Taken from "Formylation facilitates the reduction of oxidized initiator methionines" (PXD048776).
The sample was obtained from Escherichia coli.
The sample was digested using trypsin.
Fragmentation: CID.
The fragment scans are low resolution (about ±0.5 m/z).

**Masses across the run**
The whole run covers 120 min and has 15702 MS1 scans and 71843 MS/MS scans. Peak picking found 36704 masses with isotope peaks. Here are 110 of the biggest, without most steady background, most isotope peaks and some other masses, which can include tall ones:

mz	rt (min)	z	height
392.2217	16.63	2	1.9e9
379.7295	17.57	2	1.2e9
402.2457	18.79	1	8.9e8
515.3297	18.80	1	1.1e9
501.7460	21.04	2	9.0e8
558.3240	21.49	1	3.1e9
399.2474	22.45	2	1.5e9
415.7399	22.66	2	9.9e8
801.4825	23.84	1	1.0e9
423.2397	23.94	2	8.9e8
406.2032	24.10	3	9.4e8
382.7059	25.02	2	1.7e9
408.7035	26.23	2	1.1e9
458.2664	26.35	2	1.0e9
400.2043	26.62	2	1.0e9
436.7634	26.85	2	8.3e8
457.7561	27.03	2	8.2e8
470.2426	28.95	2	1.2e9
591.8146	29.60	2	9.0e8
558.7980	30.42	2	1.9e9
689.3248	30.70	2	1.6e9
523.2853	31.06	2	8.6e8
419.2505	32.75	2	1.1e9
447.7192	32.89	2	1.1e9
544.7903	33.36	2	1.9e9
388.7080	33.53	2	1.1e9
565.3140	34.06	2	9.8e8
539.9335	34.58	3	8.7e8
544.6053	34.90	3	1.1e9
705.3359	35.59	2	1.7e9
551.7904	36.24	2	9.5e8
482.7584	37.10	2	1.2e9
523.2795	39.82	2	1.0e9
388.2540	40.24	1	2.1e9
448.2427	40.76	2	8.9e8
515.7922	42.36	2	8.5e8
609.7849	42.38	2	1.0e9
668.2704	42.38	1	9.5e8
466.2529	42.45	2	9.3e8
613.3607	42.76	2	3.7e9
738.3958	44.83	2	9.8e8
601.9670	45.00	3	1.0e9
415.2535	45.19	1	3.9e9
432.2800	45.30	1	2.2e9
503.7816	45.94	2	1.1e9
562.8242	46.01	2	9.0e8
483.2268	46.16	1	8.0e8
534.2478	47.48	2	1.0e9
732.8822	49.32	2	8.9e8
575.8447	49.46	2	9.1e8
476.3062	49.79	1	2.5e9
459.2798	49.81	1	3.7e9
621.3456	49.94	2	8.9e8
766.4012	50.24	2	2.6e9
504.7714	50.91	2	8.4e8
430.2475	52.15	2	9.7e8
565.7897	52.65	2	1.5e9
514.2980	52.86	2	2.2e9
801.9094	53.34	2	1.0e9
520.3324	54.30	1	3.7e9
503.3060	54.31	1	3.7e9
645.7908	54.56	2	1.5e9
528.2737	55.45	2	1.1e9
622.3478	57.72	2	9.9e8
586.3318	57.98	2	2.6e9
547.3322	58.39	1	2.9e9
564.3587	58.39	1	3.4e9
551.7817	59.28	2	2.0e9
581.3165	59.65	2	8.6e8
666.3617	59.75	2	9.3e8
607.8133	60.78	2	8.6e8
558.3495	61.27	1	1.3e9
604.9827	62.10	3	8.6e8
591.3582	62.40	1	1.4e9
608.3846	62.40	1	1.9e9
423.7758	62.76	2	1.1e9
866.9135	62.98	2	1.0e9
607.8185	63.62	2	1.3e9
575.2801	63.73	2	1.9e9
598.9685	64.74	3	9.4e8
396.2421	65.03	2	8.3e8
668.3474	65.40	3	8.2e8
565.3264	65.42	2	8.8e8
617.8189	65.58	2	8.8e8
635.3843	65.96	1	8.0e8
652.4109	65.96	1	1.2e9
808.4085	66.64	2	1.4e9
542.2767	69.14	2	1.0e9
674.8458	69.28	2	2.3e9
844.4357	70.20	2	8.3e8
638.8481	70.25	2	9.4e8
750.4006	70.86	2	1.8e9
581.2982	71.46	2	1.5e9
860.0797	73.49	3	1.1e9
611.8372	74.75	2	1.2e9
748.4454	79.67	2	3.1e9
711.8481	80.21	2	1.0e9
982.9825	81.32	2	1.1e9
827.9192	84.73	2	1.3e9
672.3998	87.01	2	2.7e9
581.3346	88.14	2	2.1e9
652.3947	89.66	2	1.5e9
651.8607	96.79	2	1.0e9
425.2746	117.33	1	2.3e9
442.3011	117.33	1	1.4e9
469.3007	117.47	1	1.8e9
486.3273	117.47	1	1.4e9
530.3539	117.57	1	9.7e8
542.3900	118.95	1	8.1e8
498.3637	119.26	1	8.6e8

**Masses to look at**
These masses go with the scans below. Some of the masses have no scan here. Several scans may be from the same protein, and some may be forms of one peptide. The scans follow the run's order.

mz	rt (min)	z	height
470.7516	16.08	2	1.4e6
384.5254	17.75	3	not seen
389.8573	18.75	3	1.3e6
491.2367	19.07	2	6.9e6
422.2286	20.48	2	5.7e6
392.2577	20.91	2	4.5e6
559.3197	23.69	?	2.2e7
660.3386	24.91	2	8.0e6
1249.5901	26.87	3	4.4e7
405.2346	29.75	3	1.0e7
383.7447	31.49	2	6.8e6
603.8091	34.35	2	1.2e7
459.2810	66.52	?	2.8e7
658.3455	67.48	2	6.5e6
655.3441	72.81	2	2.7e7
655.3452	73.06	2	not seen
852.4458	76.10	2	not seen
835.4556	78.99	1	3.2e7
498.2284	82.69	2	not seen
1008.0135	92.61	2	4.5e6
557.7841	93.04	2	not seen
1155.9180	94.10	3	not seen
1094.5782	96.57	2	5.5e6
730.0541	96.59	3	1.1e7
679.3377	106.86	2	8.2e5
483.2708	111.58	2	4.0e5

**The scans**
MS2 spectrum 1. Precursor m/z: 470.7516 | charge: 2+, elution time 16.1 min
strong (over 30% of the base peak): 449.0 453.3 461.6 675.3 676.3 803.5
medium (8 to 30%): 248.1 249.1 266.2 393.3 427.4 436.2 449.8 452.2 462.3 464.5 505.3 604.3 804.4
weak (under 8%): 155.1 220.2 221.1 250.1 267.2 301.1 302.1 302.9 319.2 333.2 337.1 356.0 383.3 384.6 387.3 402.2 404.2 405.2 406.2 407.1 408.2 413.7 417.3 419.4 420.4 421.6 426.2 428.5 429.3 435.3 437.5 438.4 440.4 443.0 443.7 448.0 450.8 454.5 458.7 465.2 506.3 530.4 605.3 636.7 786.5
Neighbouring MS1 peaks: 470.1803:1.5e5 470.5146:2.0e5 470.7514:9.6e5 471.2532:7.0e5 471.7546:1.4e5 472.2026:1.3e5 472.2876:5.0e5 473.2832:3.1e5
First choice: HQAVTATGR [secure]
From: DNA polymerase I (polA, P00582)
Peak labels: 333.2 -> y3 +TGR | 404.2 -> y4 +A | 505.3 -> y5 +T | 604.3 -> y6 +V | 675.3 -> y7 +A | 803.5 -> y8 +Q | 266.2 -> b2 +HQ | 337.1 -> b3 +A | 436.2 -> b4 +V | 786.5 -> y8-NH3 | 393.3 -> y8-H2O(2+) | 248.1 -> b2-H2O | 249.1 -> b2-NH3 | 319.2 -> b3-H2O | 461.6 -> precursor-H2O(2+) | 506.3 -> y5 M+1 | 605.3 -> y6 M+1 | 676.3 -> y7 M+1 | 804.4 -> y8 M+1

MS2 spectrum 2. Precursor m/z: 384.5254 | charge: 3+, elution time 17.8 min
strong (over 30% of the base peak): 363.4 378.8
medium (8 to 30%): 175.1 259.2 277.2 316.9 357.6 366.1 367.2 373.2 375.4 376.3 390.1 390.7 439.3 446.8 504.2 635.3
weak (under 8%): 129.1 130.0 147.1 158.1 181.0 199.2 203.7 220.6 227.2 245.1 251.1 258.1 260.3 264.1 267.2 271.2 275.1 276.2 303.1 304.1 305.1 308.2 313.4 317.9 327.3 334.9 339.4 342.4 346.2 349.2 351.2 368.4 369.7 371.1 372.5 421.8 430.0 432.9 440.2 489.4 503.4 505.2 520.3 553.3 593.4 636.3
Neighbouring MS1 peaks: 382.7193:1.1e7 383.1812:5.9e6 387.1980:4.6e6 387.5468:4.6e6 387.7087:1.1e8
First choice: HHNQDM(ox)IIK [secure]
From: Ribosome maturation factor RimM (rimM, P0A7X8)
Peak labels: 147.1 -> y1 +K | 373.2 -> y3 +II | 520.3 -> y4 +M(ox) | 635.3 -> y5 +D | 439.3 -> y7(2+) +NQ | 275.1 -> b2 +HH | 259.2 -> b4(2+) +NQ | 316.9 -> b5(2+) +D | 390.1 -> b6(2+) +M(ox) | 446.8 -> b7(2+) +I | 378.8 -> precursor-H2O(3+) | 636.3 -> y5 M+1

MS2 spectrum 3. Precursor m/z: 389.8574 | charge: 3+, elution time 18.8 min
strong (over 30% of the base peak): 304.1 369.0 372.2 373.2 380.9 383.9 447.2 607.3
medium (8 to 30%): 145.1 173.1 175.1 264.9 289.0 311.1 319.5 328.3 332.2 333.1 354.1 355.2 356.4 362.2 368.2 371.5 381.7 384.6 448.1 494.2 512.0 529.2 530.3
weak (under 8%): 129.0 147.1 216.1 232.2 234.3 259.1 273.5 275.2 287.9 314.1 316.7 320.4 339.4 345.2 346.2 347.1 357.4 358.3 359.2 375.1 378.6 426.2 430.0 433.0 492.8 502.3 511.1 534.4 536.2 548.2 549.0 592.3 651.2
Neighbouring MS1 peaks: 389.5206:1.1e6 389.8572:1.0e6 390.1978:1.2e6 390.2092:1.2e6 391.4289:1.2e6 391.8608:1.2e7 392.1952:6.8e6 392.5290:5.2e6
Compared with scan 2, this peptide measures about 16.00 Da heavier. Shared peaks include scan 2's b2, b5(2+), y1 and y3. Moved by the same mass, divided by the ion's charge: that scan's y4 to 536.2, y5 to 651.2, y7(2+) to 447.2.
First choice: HHNQDM(diox)IIK [probable]
From: Ribosome maturation factor RimM (rimM, P0A7X8)
Peak labels: 147.1 -> y1 +K | 373.2 -> y3 +II | 536.2 -> y4 +M(diox) | 651.2 -> y5 +D | 447.2 -> y7(2+) +NQ | 275.2 -> b2 +HH | 316.7 -> b5(2+) +NQD | 355.2 -> y3-H2O | 372.2 -> b3-NH3 | 383.9 -> precursor-H2O(3+)

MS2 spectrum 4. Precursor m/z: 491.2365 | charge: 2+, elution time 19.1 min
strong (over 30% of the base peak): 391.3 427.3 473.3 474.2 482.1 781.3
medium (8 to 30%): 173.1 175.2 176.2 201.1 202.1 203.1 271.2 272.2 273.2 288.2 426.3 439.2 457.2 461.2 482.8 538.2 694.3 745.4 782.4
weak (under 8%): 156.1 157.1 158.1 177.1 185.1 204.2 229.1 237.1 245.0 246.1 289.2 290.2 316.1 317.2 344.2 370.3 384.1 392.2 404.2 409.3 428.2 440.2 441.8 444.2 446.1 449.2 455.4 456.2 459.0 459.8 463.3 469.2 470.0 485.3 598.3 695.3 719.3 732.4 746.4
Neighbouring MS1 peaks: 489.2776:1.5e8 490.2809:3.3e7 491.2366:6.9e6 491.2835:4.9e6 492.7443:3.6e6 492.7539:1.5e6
First choice: TVSGVEM(ox)SR [secure]
From: Ribosome-binding factor A (rbfA, P0A7G4)
Peak labels: 175.2 -> y1 +R | 409.3 -> y3 +M(ox)S | 538.2 -> y4 +E | 694.3 -> y6 +GV | 781.3 -> y7 +S | 391.3 -> y7(2+) | 201.1 -> b2 +TV | 288.2 -> b3 +S | 444.2 -> b5 +GV | 158.1 -> y1-NH3 | 426.3 -> b5-H2O | 173.1 -> a2 | 317.2 -> a4 | 482.1 -> precursor-H2O(2+) | 695.3 -> y6 M+1 | 782.4 -> y7 M+1

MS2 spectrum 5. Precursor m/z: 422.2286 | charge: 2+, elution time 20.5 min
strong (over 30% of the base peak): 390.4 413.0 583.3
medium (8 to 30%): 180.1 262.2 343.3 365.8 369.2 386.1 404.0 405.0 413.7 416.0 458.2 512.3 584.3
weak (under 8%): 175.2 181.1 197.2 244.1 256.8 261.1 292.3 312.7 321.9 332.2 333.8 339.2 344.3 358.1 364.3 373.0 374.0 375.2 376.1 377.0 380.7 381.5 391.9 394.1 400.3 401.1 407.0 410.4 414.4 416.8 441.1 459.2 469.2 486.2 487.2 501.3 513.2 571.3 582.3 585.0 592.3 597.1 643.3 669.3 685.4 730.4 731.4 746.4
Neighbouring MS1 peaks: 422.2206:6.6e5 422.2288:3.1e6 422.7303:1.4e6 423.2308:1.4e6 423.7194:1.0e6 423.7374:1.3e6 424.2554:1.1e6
First choice: IM(ox)AHLSR [secure]
From: DNA polymerase I (polA, P00582)
Peak labels: 175.2 -> y1 +R | 262.2 -> y2 +S | 375.2 -> y3 +L | 512.3 -> y4 +H | 583.3 -> y5 +A | 730.4 -> y6 +M(ox) | 365.8 -> y6(2+) | 261.1 -> b2 +IM(ox) | 332.2 -> b3 +A | 469.2 -> b4 +H | 582.3 -> b5 +L | 669.3 -> b6 +S | 413.0 -> precursor-H2O(2+) | 513.2 -> y4 M+1 | 584.3 -> y5 M+1

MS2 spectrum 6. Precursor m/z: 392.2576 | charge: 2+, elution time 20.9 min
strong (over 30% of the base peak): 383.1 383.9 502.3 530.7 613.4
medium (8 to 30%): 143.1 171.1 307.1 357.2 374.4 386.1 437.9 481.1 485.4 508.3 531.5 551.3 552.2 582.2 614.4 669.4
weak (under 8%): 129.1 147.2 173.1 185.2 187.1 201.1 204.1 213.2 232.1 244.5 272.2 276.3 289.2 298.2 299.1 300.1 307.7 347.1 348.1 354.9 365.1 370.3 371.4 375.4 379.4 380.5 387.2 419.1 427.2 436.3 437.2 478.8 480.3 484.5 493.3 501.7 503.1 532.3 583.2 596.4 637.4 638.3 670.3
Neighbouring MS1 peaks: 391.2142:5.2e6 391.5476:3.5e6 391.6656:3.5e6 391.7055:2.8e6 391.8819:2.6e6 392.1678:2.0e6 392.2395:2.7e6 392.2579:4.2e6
First choice: QGIKPLK [favoured]
From: DNA polymerase I (polA, P00582), if the peptide is right
Peak labels: 147.2 -> y1 +K | 357.2 -> y3 +PL | 485.4 -> y4 +K | 299.1 -> b3 +QGI | 427.2 -> b4 +K | 129.1 -> y1-H2O | 383.1 -> precursor-H2O(2+)

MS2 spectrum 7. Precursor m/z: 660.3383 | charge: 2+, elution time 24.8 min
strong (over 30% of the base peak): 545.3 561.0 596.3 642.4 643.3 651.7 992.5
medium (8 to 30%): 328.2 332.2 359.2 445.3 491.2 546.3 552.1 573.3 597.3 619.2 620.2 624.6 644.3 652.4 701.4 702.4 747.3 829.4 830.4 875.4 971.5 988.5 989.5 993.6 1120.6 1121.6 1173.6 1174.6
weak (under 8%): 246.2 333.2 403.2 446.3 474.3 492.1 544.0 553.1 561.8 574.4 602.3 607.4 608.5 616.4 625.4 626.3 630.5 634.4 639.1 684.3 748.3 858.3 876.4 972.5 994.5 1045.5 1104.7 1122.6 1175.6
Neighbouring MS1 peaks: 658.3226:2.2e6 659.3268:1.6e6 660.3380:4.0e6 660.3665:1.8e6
First choice: AQQYQQQLGQK [secure]
From: Endolytic peptidoglycan transglycosylase RlpA (rlpA, Q8XBQ1)
Peak labels: 332.2 -> y3 +GQK | 445.3 -> y4 +L | 573.3 -> y5 +Q | 701.4 -> y6 +Q | 829.4 -> y7 +Q | 992.5 -> y8 +Y | 1120.6 -> y9 +Q | 561.0 -> y9(2+) | 328.2 -> b3 +AQQ | 491.2 -> b4 +Y | 619.2 -> b5 +Q | 747.3 -> b6 +Q | 875.4 -> b7 +Q | 988.5 -> b8 +L | 1045.5 -> b9 +G | 1173.6 -> b10 +Q | 684.3 -> y6-NH3 | 474.3 -> b4-NH3 | 602.3 -> b5-NH3 | 858.3 -> b7-NH3 | 971.5 -> b8-NH3 | 651.7 -> precursor-H2O(2+) | 446.3 -> y4 M+1 | 574.4 -> y5 M+1 | 748.3 -> b6 M+1 | 830.4 -> y7 M+1 | 876.4 -> b7 M+1 | 972.5 -> b8-NH3 M+1 | 989.5 -> b8 M+1 | 1121.6 -> y9 M+1

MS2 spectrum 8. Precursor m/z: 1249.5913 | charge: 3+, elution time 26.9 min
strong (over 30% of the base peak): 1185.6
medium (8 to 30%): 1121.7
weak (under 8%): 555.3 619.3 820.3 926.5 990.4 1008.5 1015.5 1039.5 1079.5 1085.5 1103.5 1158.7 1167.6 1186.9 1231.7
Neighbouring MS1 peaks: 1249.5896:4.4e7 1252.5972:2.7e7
First choice: no confident match

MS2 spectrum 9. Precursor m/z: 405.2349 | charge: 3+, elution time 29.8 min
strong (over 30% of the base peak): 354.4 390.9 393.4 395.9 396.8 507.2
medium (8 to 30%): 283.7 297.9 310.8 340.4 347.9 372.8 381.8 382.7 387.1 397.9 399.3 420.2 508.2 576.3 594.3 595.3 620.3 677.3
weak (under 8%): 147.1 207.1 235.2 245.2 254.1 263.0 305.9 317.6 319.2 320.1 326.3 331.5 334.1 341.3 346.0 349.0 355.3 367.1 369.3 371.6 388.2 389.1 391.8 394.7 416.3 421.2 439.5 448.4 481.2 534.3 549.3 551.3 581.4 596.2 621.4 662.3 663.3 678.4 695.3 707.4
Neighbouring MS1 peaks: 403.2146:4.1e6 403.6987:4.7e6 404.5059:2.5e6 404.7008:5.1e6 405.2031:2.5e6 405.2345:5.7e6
First choice: AGRPVLISTGDK [secure]
From: DNA polymerase I (polA, P00582)
Peak labels: 147.1 -> y1 +K | 319.2 -> y3 +GD | 420.2 -> y4 +T | 507.2 -> y5 +S | 620.3 -> y6 +I | 310.8 -> y6(2+) | 381.8 -> y11(3+) | 481.2 -> b5 | 594.3 -> b6 +L | 297.9 -> b6(2+) | 707.4 -> b7 +I | 354.4 -> b7(2+) | 576.3 -> b6-H2O | 399.3 -> precursor-H2O(3+) | 421.2 -> y4 M+1 | 508.2 -> y5 M+1 | 621.4 -> y6 M+1

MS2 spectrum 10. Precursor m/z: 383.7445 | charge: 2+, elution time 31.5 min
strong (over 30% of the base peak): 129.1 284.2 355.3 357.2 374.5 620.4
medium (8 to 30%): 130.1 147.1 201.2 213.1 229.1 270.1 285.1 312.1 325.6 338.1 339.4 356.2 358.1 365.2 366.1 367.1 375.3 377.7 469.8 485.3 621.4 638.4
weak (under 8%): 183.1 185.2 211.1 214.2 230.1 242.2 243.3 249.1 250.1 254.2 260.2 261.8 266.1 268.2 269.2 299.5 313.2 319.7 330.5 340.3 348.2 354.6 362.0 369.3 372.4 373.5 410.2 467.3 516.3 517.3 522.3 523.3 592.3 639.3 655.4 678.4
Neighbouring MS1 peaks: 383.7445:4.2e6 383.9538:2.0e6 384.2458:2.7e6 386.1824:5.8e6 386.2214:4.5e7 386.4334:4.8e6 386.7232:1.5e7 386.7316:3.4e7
First choice: (pyro)-QGIKPLK [secure]
From: DNA polymerase I (polA, P00582)
Peak labels: 147.1 -> y1 +K | 260.2 -> y2 +L | 357.2 -> y3 +P | 485.3 -> y4 +K | 655.4 -> y6 +GI | 410.2 -> b4 | 620.4 -> b6 +PL | 129.1 -> y1-H2O | 242.2 -> y2-H2O | 638.4 -> y6-NH3 | 254.2 -> a3 | 374.5 -> precursor-H2O(2+) | 358.1 -> y3 M+1 | 621.4 -> b6 M+1 | 639.3 -> y6-NH3 M+1

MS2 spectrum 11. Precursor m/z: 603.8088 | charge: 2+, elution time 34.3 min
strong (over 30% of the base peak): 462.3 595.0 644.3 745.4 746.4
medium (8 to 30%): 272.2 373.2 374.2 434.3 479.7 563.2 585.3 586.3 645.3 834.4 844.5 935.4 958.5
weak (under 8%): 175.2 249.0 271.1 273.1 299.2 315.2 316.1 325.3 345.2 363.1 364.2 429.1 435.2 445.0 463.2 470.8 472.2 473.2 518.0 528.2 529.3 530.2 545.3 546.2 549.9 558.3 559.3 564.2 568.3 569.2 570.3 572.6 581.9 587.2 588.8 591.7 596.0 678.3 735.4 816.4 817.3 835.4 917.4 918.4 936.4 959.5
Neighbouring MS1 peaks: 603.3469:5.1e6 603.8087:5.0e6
First choice: FTNVTN(deam)GVTPR [secure]
From: Glycogen phosphorylase (glgP, P0AC86)
Peak labels: 175.2 -> y1 +R | 272.2 -> y2 +P | 373.2 -> y3 +T | 472.2 -> y4 +V | 529.3 -> y5 +G | 644.3 -> y6 +N(deam) | 745.4 -> y7 +T | 844.5 -> y8 +V | 958.5 -> y9 +N | 479.7 -> y9(2+) | 249.0 -> b2 +FT | 363.1 -> b3 +N | 462.3 -> b4 +V | 563.2 -> b5 +T | 678.3 -> b6 +N(deam) | 735.4 -> b7 +G | 834.4 -> b8 +V | 935.4 -> b9 +T | 345.2 -> b3-H2O | 545.3 -> b5-H2O | 816.4 -> b8-H2O | 817.3 -> b8-NH3 | 917.4 -> b9-H2O | 434.3 -> a4 | 595.0 -> precursor-H2O(2+) | 463.2 -> b4 M+1 | 530.2 -> y5 M+1 | 564.2 -> b5 M+1 | 645.3 -> y6 M+1 | 746.4 -> y7 M+1 | 835.4 -> b8 M+1 | 936.4 -> b9 M+1 | 959.5 -> y9 M+1

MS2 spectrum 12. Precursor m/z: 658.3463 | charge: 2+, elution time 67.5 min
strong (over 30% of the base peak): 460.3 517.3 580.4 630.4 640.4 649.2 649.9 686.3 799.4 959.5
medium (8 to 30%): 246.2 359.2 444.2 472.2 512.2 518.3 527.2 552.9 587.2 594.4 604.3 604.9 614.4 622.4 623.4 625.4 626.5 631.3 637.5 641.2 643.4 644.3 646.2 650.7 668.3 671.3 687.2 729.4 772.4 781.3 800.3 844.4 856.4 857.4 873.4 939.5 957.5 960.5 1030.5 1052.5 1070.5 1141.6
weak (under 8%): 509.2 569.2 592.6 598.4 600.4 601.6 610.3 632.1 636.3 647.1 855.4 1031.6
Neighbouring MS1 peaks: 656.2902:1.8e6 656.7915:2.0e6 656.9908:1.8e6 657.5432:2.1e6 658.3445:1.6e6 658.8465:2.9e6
First choice: GVEADDVIGTLAR [secure]
From: DNA polymerase I (polA, P00582)
Peak labels: 246.2 -> y2 +AR | 359.2 -> y3 +L | 460.3 -> y4 +T | 517.3 -> y5 +G | 630.4 -> y6 +I | 729.4 -> y7 +V | 844.4 -> y8 +D | 959.5 -> y9 +D | 1030.5 -> y10 +A | 580.4 -> y11(2+) +E | 472.2 -> b5 | 587.2 -> b6 +D | 686.3 -> b7 +V | 799.4 -> b8 +I | 856.4 -> b9 +G | 957.5 -> b10 +T | 1070.5 -> b11 +L | 1141.6 -> b12 +A | 569.2 -> b6-H2O | 668.3 -> b7-H2O | 781.3 -> b8-H2O | 939.5 -> b10-H2O | 1052.5 -> b11-H2O | 444.2 -> a5 | 649.2 -> precursor-H2O(2+) | 518.3 -> y5 M+1 | 631.3 -> y6 M+1 | 687.2 -> b7 M+1 | 800.3 -> b8 M+1 | 857.4 -> b9 M+1 | 960.5 -> y9 M+1 | 1031.6 -> y10 M+1

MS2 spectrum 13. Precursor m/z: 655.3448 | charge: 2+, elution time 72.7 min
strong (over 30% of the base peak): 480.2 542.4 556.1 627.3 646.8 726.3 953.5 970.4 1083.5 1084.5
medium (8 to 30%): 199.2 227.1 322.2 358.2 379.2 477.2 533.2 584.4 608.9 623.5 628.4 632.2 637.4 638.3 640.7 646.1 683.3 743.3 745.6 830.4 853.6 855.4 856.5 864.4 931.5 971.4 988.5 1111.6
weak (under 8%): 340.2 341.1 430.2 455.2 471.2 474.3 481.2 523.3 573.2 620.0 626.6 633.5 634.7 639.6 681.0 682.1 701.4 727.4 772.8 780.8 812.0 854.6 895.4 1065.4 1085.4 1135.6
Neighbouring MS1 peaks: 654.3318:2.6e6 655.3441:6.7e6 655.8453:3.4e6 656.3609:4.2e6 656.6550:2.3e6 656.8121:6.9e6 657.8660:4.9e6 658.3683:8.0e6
First choice: LIIDEVM(ox)TGFR [secure]
From: Glutamate-1-semialdehyde 2,1-aminomutase (hemL, P23893)
Peak labels: 379.2 -> y3 +GFR | 480.2 -> y4 +T | 627.3 -> y5 +M(ox) | 726.3 -> y6 +V | 855.4 -> y7 +E | 970.4 -> y8 +D | 1083.5 -> y9 +I | 542.4 -> y9(2+) | 227.1 -> b2 +LI | 340.2 -> b3 +I | 455.2 -> b4 +D | 584.4 -> b5 +E | 683.3 -> b6 +V | 830.4 -> b7 +M(ox) | 931.5 -> b8 +T | 988.5 -> b9 +G | 1135.6 -> b10 +F | 1065.4 -> y9-H2O | 533.2 -> y9-H2O(2+) | 199.2 -> a2 | 322.2 -> y2 or b3-H2O | 481.2 -> y4 M+1 | 628.4 -> y5 M+1 | 727.4 -> y6 M+1 | 856.5 -> y7 M+1 | 971.4 -> y8 M+1 | 1084.5 -> y9 M+1

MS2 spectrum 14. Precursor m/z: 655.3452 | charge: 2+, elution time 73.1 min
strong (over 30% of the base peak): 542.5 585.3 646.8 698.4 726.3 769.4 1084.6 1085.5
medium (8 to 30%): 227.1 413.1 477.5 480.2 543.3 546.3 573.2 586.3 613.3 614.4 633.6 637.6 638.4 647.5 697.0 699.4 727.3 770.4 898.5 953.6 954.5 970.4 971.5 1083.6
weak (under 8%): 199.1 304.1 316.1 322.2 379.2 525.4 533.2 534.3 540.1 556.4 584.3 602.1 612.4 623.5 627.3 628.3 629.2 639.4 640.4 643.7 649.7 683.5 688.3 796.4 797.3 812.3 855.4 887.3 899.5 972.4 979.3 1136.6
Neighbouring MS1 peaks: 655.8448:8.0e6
The same precursor as scan 13 and at about the same time. Shared peaks include that scan's y3, y4, y5, y6, y7, y8, y9 and y9(2+).
First choice: LIIDEVM(ox)TGFR [secure]
From: Glutamate-1-semialdehyde 2,1-aminomutase (hemL, P23893)
Peak labels: 379.2 -> y3 +GFR | 480.2 -> y4 +T | 627.3 -> y5 +M(ox) | 726.3 -> y6 +V | 855.4 -> y7 +E | 970.4 -> y8 +D | 1083.6 -> y9 +I | 542.5 -> y9(2+) | 227.1 -> b2 +LI | 584.3 -> b5 +IDE | 683.5 -> b6 +V | 304.1 -> y2-H2O | 812.3 -> b7-H2O | 199.1 -> a2 | 556.4 -> a5 | 646.8 -> precursor-H2O(2+) | 727.3 -> y6 M+1 | 971.5 -> y8 M+1

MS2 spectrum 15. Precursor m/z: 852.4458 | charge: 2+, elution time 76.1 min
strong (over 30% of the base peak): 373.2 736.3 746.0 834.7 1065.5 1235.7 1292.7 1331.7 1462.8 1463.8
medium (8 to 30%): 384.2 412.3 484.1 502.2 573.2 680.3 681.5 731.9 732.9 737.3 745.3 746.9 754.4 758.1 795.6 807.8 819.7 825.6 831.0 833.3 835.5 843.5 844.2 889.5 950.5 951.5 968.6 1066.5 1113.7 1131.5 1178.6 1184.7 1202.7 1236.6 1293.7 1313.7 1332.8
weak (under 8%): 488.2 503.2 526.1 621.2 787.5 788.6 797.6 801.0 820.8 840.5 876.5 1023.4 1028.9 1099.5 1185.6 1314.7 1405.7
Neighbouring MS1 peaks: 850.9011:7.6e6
First choice: LQGLGGLDTLYAEPEK [secure]
From: DNA polymerase I (polA, P00582)
Peak labels: 373.2 -> y3 +PEK | 502.2 -> y4 +E | 573.2 -> y5 +A | 736.3 -> y6 +Y | 950.5 -> y8 +TL | 1065.5 -> y9 +D | 1178.6 -> y10 +L | 1235.7 -> y11 +G | 1292.7 -> y12 +G | 1405.7 -> y13 +L | 1462.8 -> y14 +G | 731.9 -> y14(2+) | 412.3 -> b4 | 754.4 -> b8 | 968.6 -> b10 +TL | 1131.5 -> b11 +Y | 1202.7 -> b12 +A | 1331.7 -> b13 +E | 1113.7 -> b11-H2O | 1184.7 -> b12-H2O | 1313.7 -> b13-H2O | 384.2 -> a4 | 843.5 -> precursor-H2O(2+) | 737.3 -> y6 M+1 | 1066.5 -> y9 M+1 | 1236.6 -> y11 M+1 | 1293.7 -> y12 M+1 | 1332.8 -> b13 M+1 | 1463.8 -> y14 M+1

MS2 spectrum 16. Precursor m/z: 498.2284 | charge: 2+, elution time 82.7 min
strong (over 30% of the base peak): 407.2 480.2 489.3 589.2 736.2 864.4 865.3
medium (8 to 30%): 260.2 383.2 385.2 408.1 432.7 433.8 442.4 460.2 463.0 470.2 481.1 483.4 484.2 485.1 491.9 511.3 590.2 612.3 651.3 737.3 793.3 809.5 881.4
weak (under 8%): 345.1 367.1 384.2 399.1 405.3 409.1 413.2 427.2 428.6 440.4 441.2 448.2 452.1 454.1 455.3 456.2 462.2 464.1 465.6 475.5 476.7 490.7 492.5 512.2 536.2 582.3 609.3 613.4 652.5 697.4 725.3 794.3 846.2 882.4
First choice: ALC(cam)DEFGAL [secure]
From: Glutamate-1-semialdehyde 2,1-aminomutase (hemL, P23893)
Peak labels: 260.2 -> y3 +GAL | 407.2 -> y4 +F | 536.2 -> y5 +E | 651.3 -> y6 +D | 345.1 -> b3 +ALC(cam) | 460.2 -> b4 +D | 589.2 -> b5 +E | 736.2 -> b6 +F | 793.3 -> b7 +G | 864.4 -> b8 +A | 489.3 -> precursor-H2O(2+) | 408.1 -> y4 M+1 | 590.2 -> b5 M+1 | 737.3 -> b6 M+1 | 794.3 -> b7 M+1 | 865.3 -> b8 M+1

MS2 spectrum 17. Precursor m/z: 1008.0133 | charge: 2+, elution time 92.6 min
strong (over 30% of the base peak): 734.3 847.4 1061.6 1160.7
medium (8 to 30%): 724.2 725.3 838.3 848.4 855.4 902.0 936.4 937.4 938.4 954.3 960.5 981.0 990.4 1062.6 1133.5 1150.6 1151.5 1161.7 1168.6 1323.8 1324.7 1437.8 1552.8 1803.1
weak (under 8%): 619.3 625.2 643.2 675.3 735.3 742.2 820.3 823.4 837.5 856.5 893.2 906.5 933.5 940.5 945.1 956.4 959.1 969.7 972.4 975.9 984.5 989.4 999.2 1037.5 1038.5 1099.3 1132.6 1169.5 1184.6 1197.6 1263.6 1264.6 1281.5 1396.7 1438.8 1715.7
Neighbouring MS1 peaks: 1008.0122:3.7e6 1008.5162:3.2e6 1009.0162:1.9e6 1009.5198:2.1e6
First choice: VISYDNYVTILDEETLK [secure]
From: DNA polymerase I (polA, P00582)
Peak labels: 619.3 -> y5 | 734.3 -> y6 +D | 847.4 -> y7 +L | 960.5 -> y8 +I | 1061.6 -> y9 +T | 1160.7 -> y10 +V | 1323.8 -> y11 +Y | 1437.8 -> y12 +N | 1552.8 -> y13 +D | 902.0 -> y15(2+) +SY | 855.4 -> b7 | 1168.6 -> b10 +VTI | 1281.5 -> b11 +L | 1396.7 -> b12 +D | 675.3 -> b6-NH3 | 837.5 -> b7-H2O | 838.3 -> b7-NH3 | 936.4 -> b8-H2O | 1037.5 -> b9-H2O | 1038.5 -> b9-NH3 | 1150.6 -> b10-H2O | 1263.6 -> b11-H2O | 1264.6 -> b11-NH3 | 999.2 -> precursor-H2O(2+) | 735.3 -> y6 M+1 | 848.4 -> y7 M+1 | 856.5 -> b7 M+1 | 1062.6 -> y9 M+1 | 1151.5 -> b10-H2O M+1 | 1161.7 -> y10 M+1 | 1169.5 -> b10 M+1 | 1324.7 -> y11 M+1 | 1438.8 -> y12 M+1

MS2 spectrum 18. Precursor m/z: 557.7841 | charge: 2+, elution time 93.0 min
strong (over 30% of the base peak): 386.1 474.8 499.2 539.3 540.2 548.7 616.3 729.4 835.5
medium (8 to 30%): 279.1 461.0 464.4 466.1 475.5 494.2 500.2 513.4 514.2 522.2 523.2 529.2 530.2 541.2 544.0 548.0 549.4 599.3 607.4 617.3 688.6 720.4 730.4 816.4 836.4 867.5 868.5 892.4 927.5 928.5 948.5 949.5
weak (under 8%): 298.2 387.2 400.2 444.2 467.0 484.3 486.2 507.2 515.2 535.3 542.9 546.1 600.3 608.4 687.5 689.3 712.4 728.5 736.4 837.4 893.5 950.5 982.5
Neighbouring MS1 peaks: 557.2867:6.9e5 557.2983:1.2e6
First choice: AINFGLIYGM(ox) [secure]
From: DNA polymerase I (polA, P00582)
Peak labels: 386.1 -> y3 +YGM(ox) | 499.2 -> y4 +I | 816.4 -> y7 +FGL | 616.3 -> b6 | 729.4 -> b7 +I | 892.4 -> b8 +Y | 486.2 -> b5-NH3 | 599.3 -> b6-NH3 | 712.4 -> b7-NH3 | 548.7 -> precursor-H2O(2+) | 387.2 -> y3 M+1 | 500.2 -> y4 M+1 | 617.3 -> b6 M+1 | 730.4 -> b7 M+1 | 893.5 -> b8 M+1

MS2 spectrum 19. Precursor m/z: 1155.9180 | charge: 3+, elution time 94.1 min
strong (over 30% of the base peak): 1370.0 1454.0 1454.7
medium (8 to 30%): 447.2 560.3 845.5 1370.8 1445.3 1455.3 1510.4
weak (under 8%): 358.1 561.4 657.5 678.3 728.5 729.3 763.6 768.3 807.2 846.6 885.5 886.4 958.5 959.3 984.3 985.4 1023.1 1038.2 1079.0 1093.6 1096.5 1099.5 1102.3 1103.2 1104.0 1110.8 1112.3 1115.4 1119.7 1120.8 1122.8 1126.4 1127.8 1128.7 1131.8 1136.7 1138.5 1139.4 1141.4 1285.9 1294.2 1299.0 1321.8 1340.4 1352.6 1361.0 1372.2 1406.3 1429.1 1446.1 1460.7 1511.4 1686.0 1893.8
First choice: (pyro)-QTYALPAPPDLSGGAGTSSVSGPQGDILPVSNSTLK [probable]
From: Endolytic peptidoglycan transglycosylase RlpA (rlpA, Q8XBQ1)
Peak labels: 845.5 -> y8 | 958.5 -> y9 +L | 763.6 -> y15(2+) | 1115.4 -> y24(2+) | 1370.0 -> y29(2+) | 1454.0 -> y31(2+) +PA | 1510.4 -> y32(2+) +L | 447.2 -> b4 | 560.3 -> b5 +L | 657.5 -> b6 +P | 728.5 -> b7 +A | 1112.3 -> b24(2+) | 358.1 -> b3-H2O | 1103.2 -> b24-H2O(2+) | 561.4 -> b5 M+1 | 846.6 -> y8 M+1 | 959.3 -> y9 M+1

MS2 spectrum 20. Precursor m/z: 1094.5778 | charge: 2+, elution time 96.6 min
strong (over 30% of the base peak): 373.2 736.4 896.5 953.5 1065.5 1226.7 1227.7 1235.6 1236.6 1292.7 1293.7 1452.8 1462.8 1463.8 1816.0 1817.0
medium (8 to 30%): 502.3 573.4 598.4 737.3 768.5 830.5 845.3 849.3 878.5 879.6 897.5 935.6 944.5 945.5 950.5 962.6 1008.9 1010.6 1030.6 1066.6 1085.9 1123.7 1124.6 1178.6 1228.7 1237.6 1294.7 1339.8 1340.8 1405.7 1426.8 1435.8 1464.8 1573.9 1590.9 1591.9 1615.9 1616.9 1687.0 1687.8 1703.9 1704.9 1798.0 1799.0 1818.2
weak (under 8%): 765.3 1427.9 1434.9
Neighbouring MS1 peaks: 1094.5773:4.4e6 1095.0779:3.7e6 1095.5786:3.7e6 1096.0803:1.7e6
Relative to scan 15, this peptide measures about 484.26 Da heavier. Recurring here: scan 15's y6, y8, y9, y10, y11, y12, y13 and y14. Moved by the same mass: that scan's b4 to 896.5 (b9 here), b10 to 1452.8 (b15 here), b11 to 1615.9 (b16 here), b12 to 1687.0 (b17 here), b13 to 1816.0 (b18 here).
First choice: TAQALLQGLGGLDTLYAEPEK [secure]
From: DNA polymerase I (polA, P00582)
Peak labels: 373.2 -> y3 +PEK | 502.3 -> y4 +E | 573.4 -> y5 +A | 736.4 -> y6 +Y | 849.3 -> y7 +L | 950.5 -> y8 +T | 1065.5 -> y9 +D | 1178.6 -> y10 +L | 1235.6 -> y11 +G | 1292.7 -> y12 +G | 1405.7 -> y13 +L | 1462.8 -> y14 +G | 1590.9 -> y15 +Q | 1703.9 -> y16 +L | 1817.0 -> y17 +L | 944.5 -> y18(2+) +A | 598.4 -> b6 | 896.5 -> b9 +QGL | 953.5 -> b10 +G | 1010.6 -> b11 +G | 1123.7 -> b12 +L | 1339.8 -> b14 +DT | 1452.8 -> b15 +L | 1615.9 -> b16 +Y | 1687.0 -> b17 +A | 1816.0 -> b18 +E | 1573.9 -> y15-NH3 | 765.3 -> b8-H2O | 878.5 -> b9-H2O | 935.6 -> b10-H2O | 1434.9 -> b15-H2O | 1435.8 -> b15-NH3 | 1798.0 -> b18-H2O | 1085.9 -> precursor-H2O(2+) | 737.3 -> y6 M+1 | 897.5 -> b9 M+1 | 1066.6 -> y9 M+1 | 1124.6 -> b12 M+1 | 1236.6 -> y11 M+1 | 1293.7 -> y12 M+1 | 1340.8 -> b14 M+1 | 1463.8 -> y14 M+1 | 1591.9 -> y15 M+1 | 1616.9 -> b16 M+1 | 1687.8 -> b17 M+1 | 1704.9 -> y16 M+1 | 1799.0 -> b18-H2O M+1 | 1818.2 -> y17 M+1

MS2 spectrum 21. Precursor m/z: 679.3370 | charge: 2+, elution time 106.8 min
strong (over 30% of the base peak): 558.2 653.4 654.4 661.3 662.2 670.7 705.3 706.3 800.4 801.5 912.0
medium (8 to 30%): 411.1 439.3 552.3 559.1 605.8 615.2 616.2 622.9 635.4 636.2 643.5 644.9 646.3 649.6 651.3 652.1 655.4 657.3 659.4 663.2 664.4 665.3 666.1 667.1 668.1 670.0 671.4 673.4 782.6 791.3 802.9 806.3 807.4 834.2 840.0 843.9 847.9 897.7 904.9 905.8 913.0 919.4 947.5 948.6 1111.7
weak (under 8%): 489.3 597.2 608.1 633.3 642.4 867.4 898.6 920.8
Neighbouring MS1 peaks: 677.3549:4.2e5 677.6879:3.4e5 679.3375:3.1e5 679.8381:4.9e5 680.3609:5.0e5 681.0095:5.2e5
First choice: IVPELTFFYDN [secure]
From: Ribosome-binding factor A (rbfA, P0A7G4)
Peak labels: 411.1 -> y3 +YDN | 558.2 -> y4 +F | 705.3 -> y5 +F | 806.3 -> y6 +T | 919.4 -> y7 +L | 439.3 -> b4 | 552.3 -> b5 +L | 653.4 -> b6 +T | 800.4 -> b7 +F | 947.5 -> b8 +F | 635.4 -> b6-H2O | 670.7 -> precursor-H2O(2+) | 559.1 -> y4 M+1 | 654.4 -> b6 M+1 | 706.3 -> y5 M+1 | 948.6 -> b8 M+1

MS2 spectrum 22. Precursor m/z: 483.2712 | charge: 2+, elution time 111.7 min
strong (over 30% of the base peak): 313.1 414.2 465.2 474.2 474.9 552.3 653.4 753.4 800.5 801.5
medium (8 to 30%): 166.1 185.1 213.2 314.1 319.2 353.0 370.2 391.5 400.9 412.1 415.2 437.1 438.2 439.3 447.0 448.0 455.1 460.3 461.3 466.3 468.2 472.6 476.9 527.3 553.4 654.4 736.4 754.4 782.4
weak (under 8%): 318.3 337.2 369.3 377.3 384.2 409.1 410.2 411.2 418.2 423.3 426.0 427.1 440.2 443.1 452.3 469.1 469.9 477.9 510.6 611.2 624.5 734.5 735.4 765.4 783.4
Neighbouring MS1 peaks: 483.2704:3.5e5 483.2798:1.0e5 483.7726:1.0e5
Against scan 21, the neutral mass is about 392.13 Da lighter. Shared peaks include that scan's b4, b5, b6 and b7. Moved by the same mass: scan 21's y4 to 166.1 (y1 here), y5 to 313.1 (y2 here), y6 to 414.2 (y3 here), y7 to 527.3 (y4 here).
First choice: IVPELTFF [secure]
From: Ribosome-binding factor A (rbfA, P0A7G4)
Peak labels: 166.1 -> y1 +F | 313.1 -> y2 +F | 414.2 -> y3 +T | 527.3 -> y4 +L | 753.4 -> y6 +PE | 213.2 -> b2 +IV | 439.3 -> b4 +PE | 552.3 -> b5 +L | 653.4 -> b6 +T | 800.5 -> b7 +F | 782.4 -> b7-H2O | 185.1 -> a2 | 474.2 -> precursor-H2O(2+) | 415.2 -> y3 M+1 | 440.2 -> b4 M+1 | 553.4 -> b5 M+1 | 654.4 -> b6 M+1 | 754.4 -> y6 M+1 | 783.4 -> b7-H2O M+1 | 801.5 -> b7 M+1

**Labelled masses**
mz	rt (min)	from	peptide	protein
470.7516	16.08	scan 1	HQAVTATGR	polA
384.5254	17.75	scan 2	HHNQDM(ox)IIK	rimM
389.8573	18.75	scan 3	HHNQDM(diox)IIK	rimM
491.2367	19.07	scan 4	TVSGVEM(ox)SR	rbfA
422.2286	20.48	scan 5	IM(ox)AHLSR	polA
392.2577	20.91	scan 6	QGIKPLK (uncertain)	polA, if the peptide is right
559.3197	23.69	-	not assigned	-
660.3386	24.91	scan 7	AQQYQQQLGQK	rlpA
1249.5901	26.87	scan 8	not assigned	-
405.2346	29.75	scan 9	AGRPVLISTGDK	polA
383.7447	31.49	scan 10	(pyro)-QGIKPLK	polA
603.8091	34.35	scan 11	FTNVTN(deam)GVTPR	glgP
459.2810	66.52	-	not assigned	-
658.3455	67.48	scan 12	GVEADDVIGTLAR	polA
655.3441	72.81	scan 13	LIIDEVM(ox)TGFR	hemL
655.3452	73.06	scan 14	LIIDEVM(ox)TGFR	hemL
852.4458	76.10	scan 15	LQGLGGLDTLYAEPEK	polA
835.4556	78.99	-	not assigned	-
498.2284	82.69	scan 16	ALC(cam)DEFGAL	hemL
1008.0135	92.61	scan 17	VISYDNYVTILDEETLK	polA
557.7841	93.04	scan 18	AINFGLIYGM(ox)	polA
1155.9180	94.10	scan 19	(pyro)-QTYALPAPPDLSGGAGTSSVSGPQGDILPVSNSTLK	rlpA
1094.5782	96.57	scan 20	TAQALLQGLGGLDTLYAEPEK	polA
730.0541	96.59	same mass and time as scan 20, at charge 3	TAQALLQGLGGLDTLYAEPEK	polA
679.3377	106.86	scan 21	IVPELTFFYDN	rbfA
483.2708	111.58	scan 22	IVPELTFF	rbfA

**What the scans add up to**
- Scans 1, 5, 9, 10, 12, 15, 17, 18 and 20: 9 peptides of DNA polymerase I (polA, P00582). These scans cover residues 111-123, 128-139, 200-220, 324-340, 594-600, 660-668, 713-719 and 759-768 of its 928 residues. Scan 6 may belong here too.
- Scans 4, 21 and 22: 3 peptides of Ribosome-binding factor A (rbfA, P0A7G4). These scans cover residues 37-45 and 91-101 of its 133 residues.
- Scans 7 and 19: 2 peptides of Endolytic peptidoglycan transglycosylase RlpA (rlpA, Q8XBQ1). These scans cover residues 190-225 and 304-314 of its 362 residues.
- Scans 13, 14 and 16: 2 peptides of Glutamate-1-semialdehyde 2,1-aminomutase (hemL, P23893). These scans cover residues 225-244 of its 426 residues.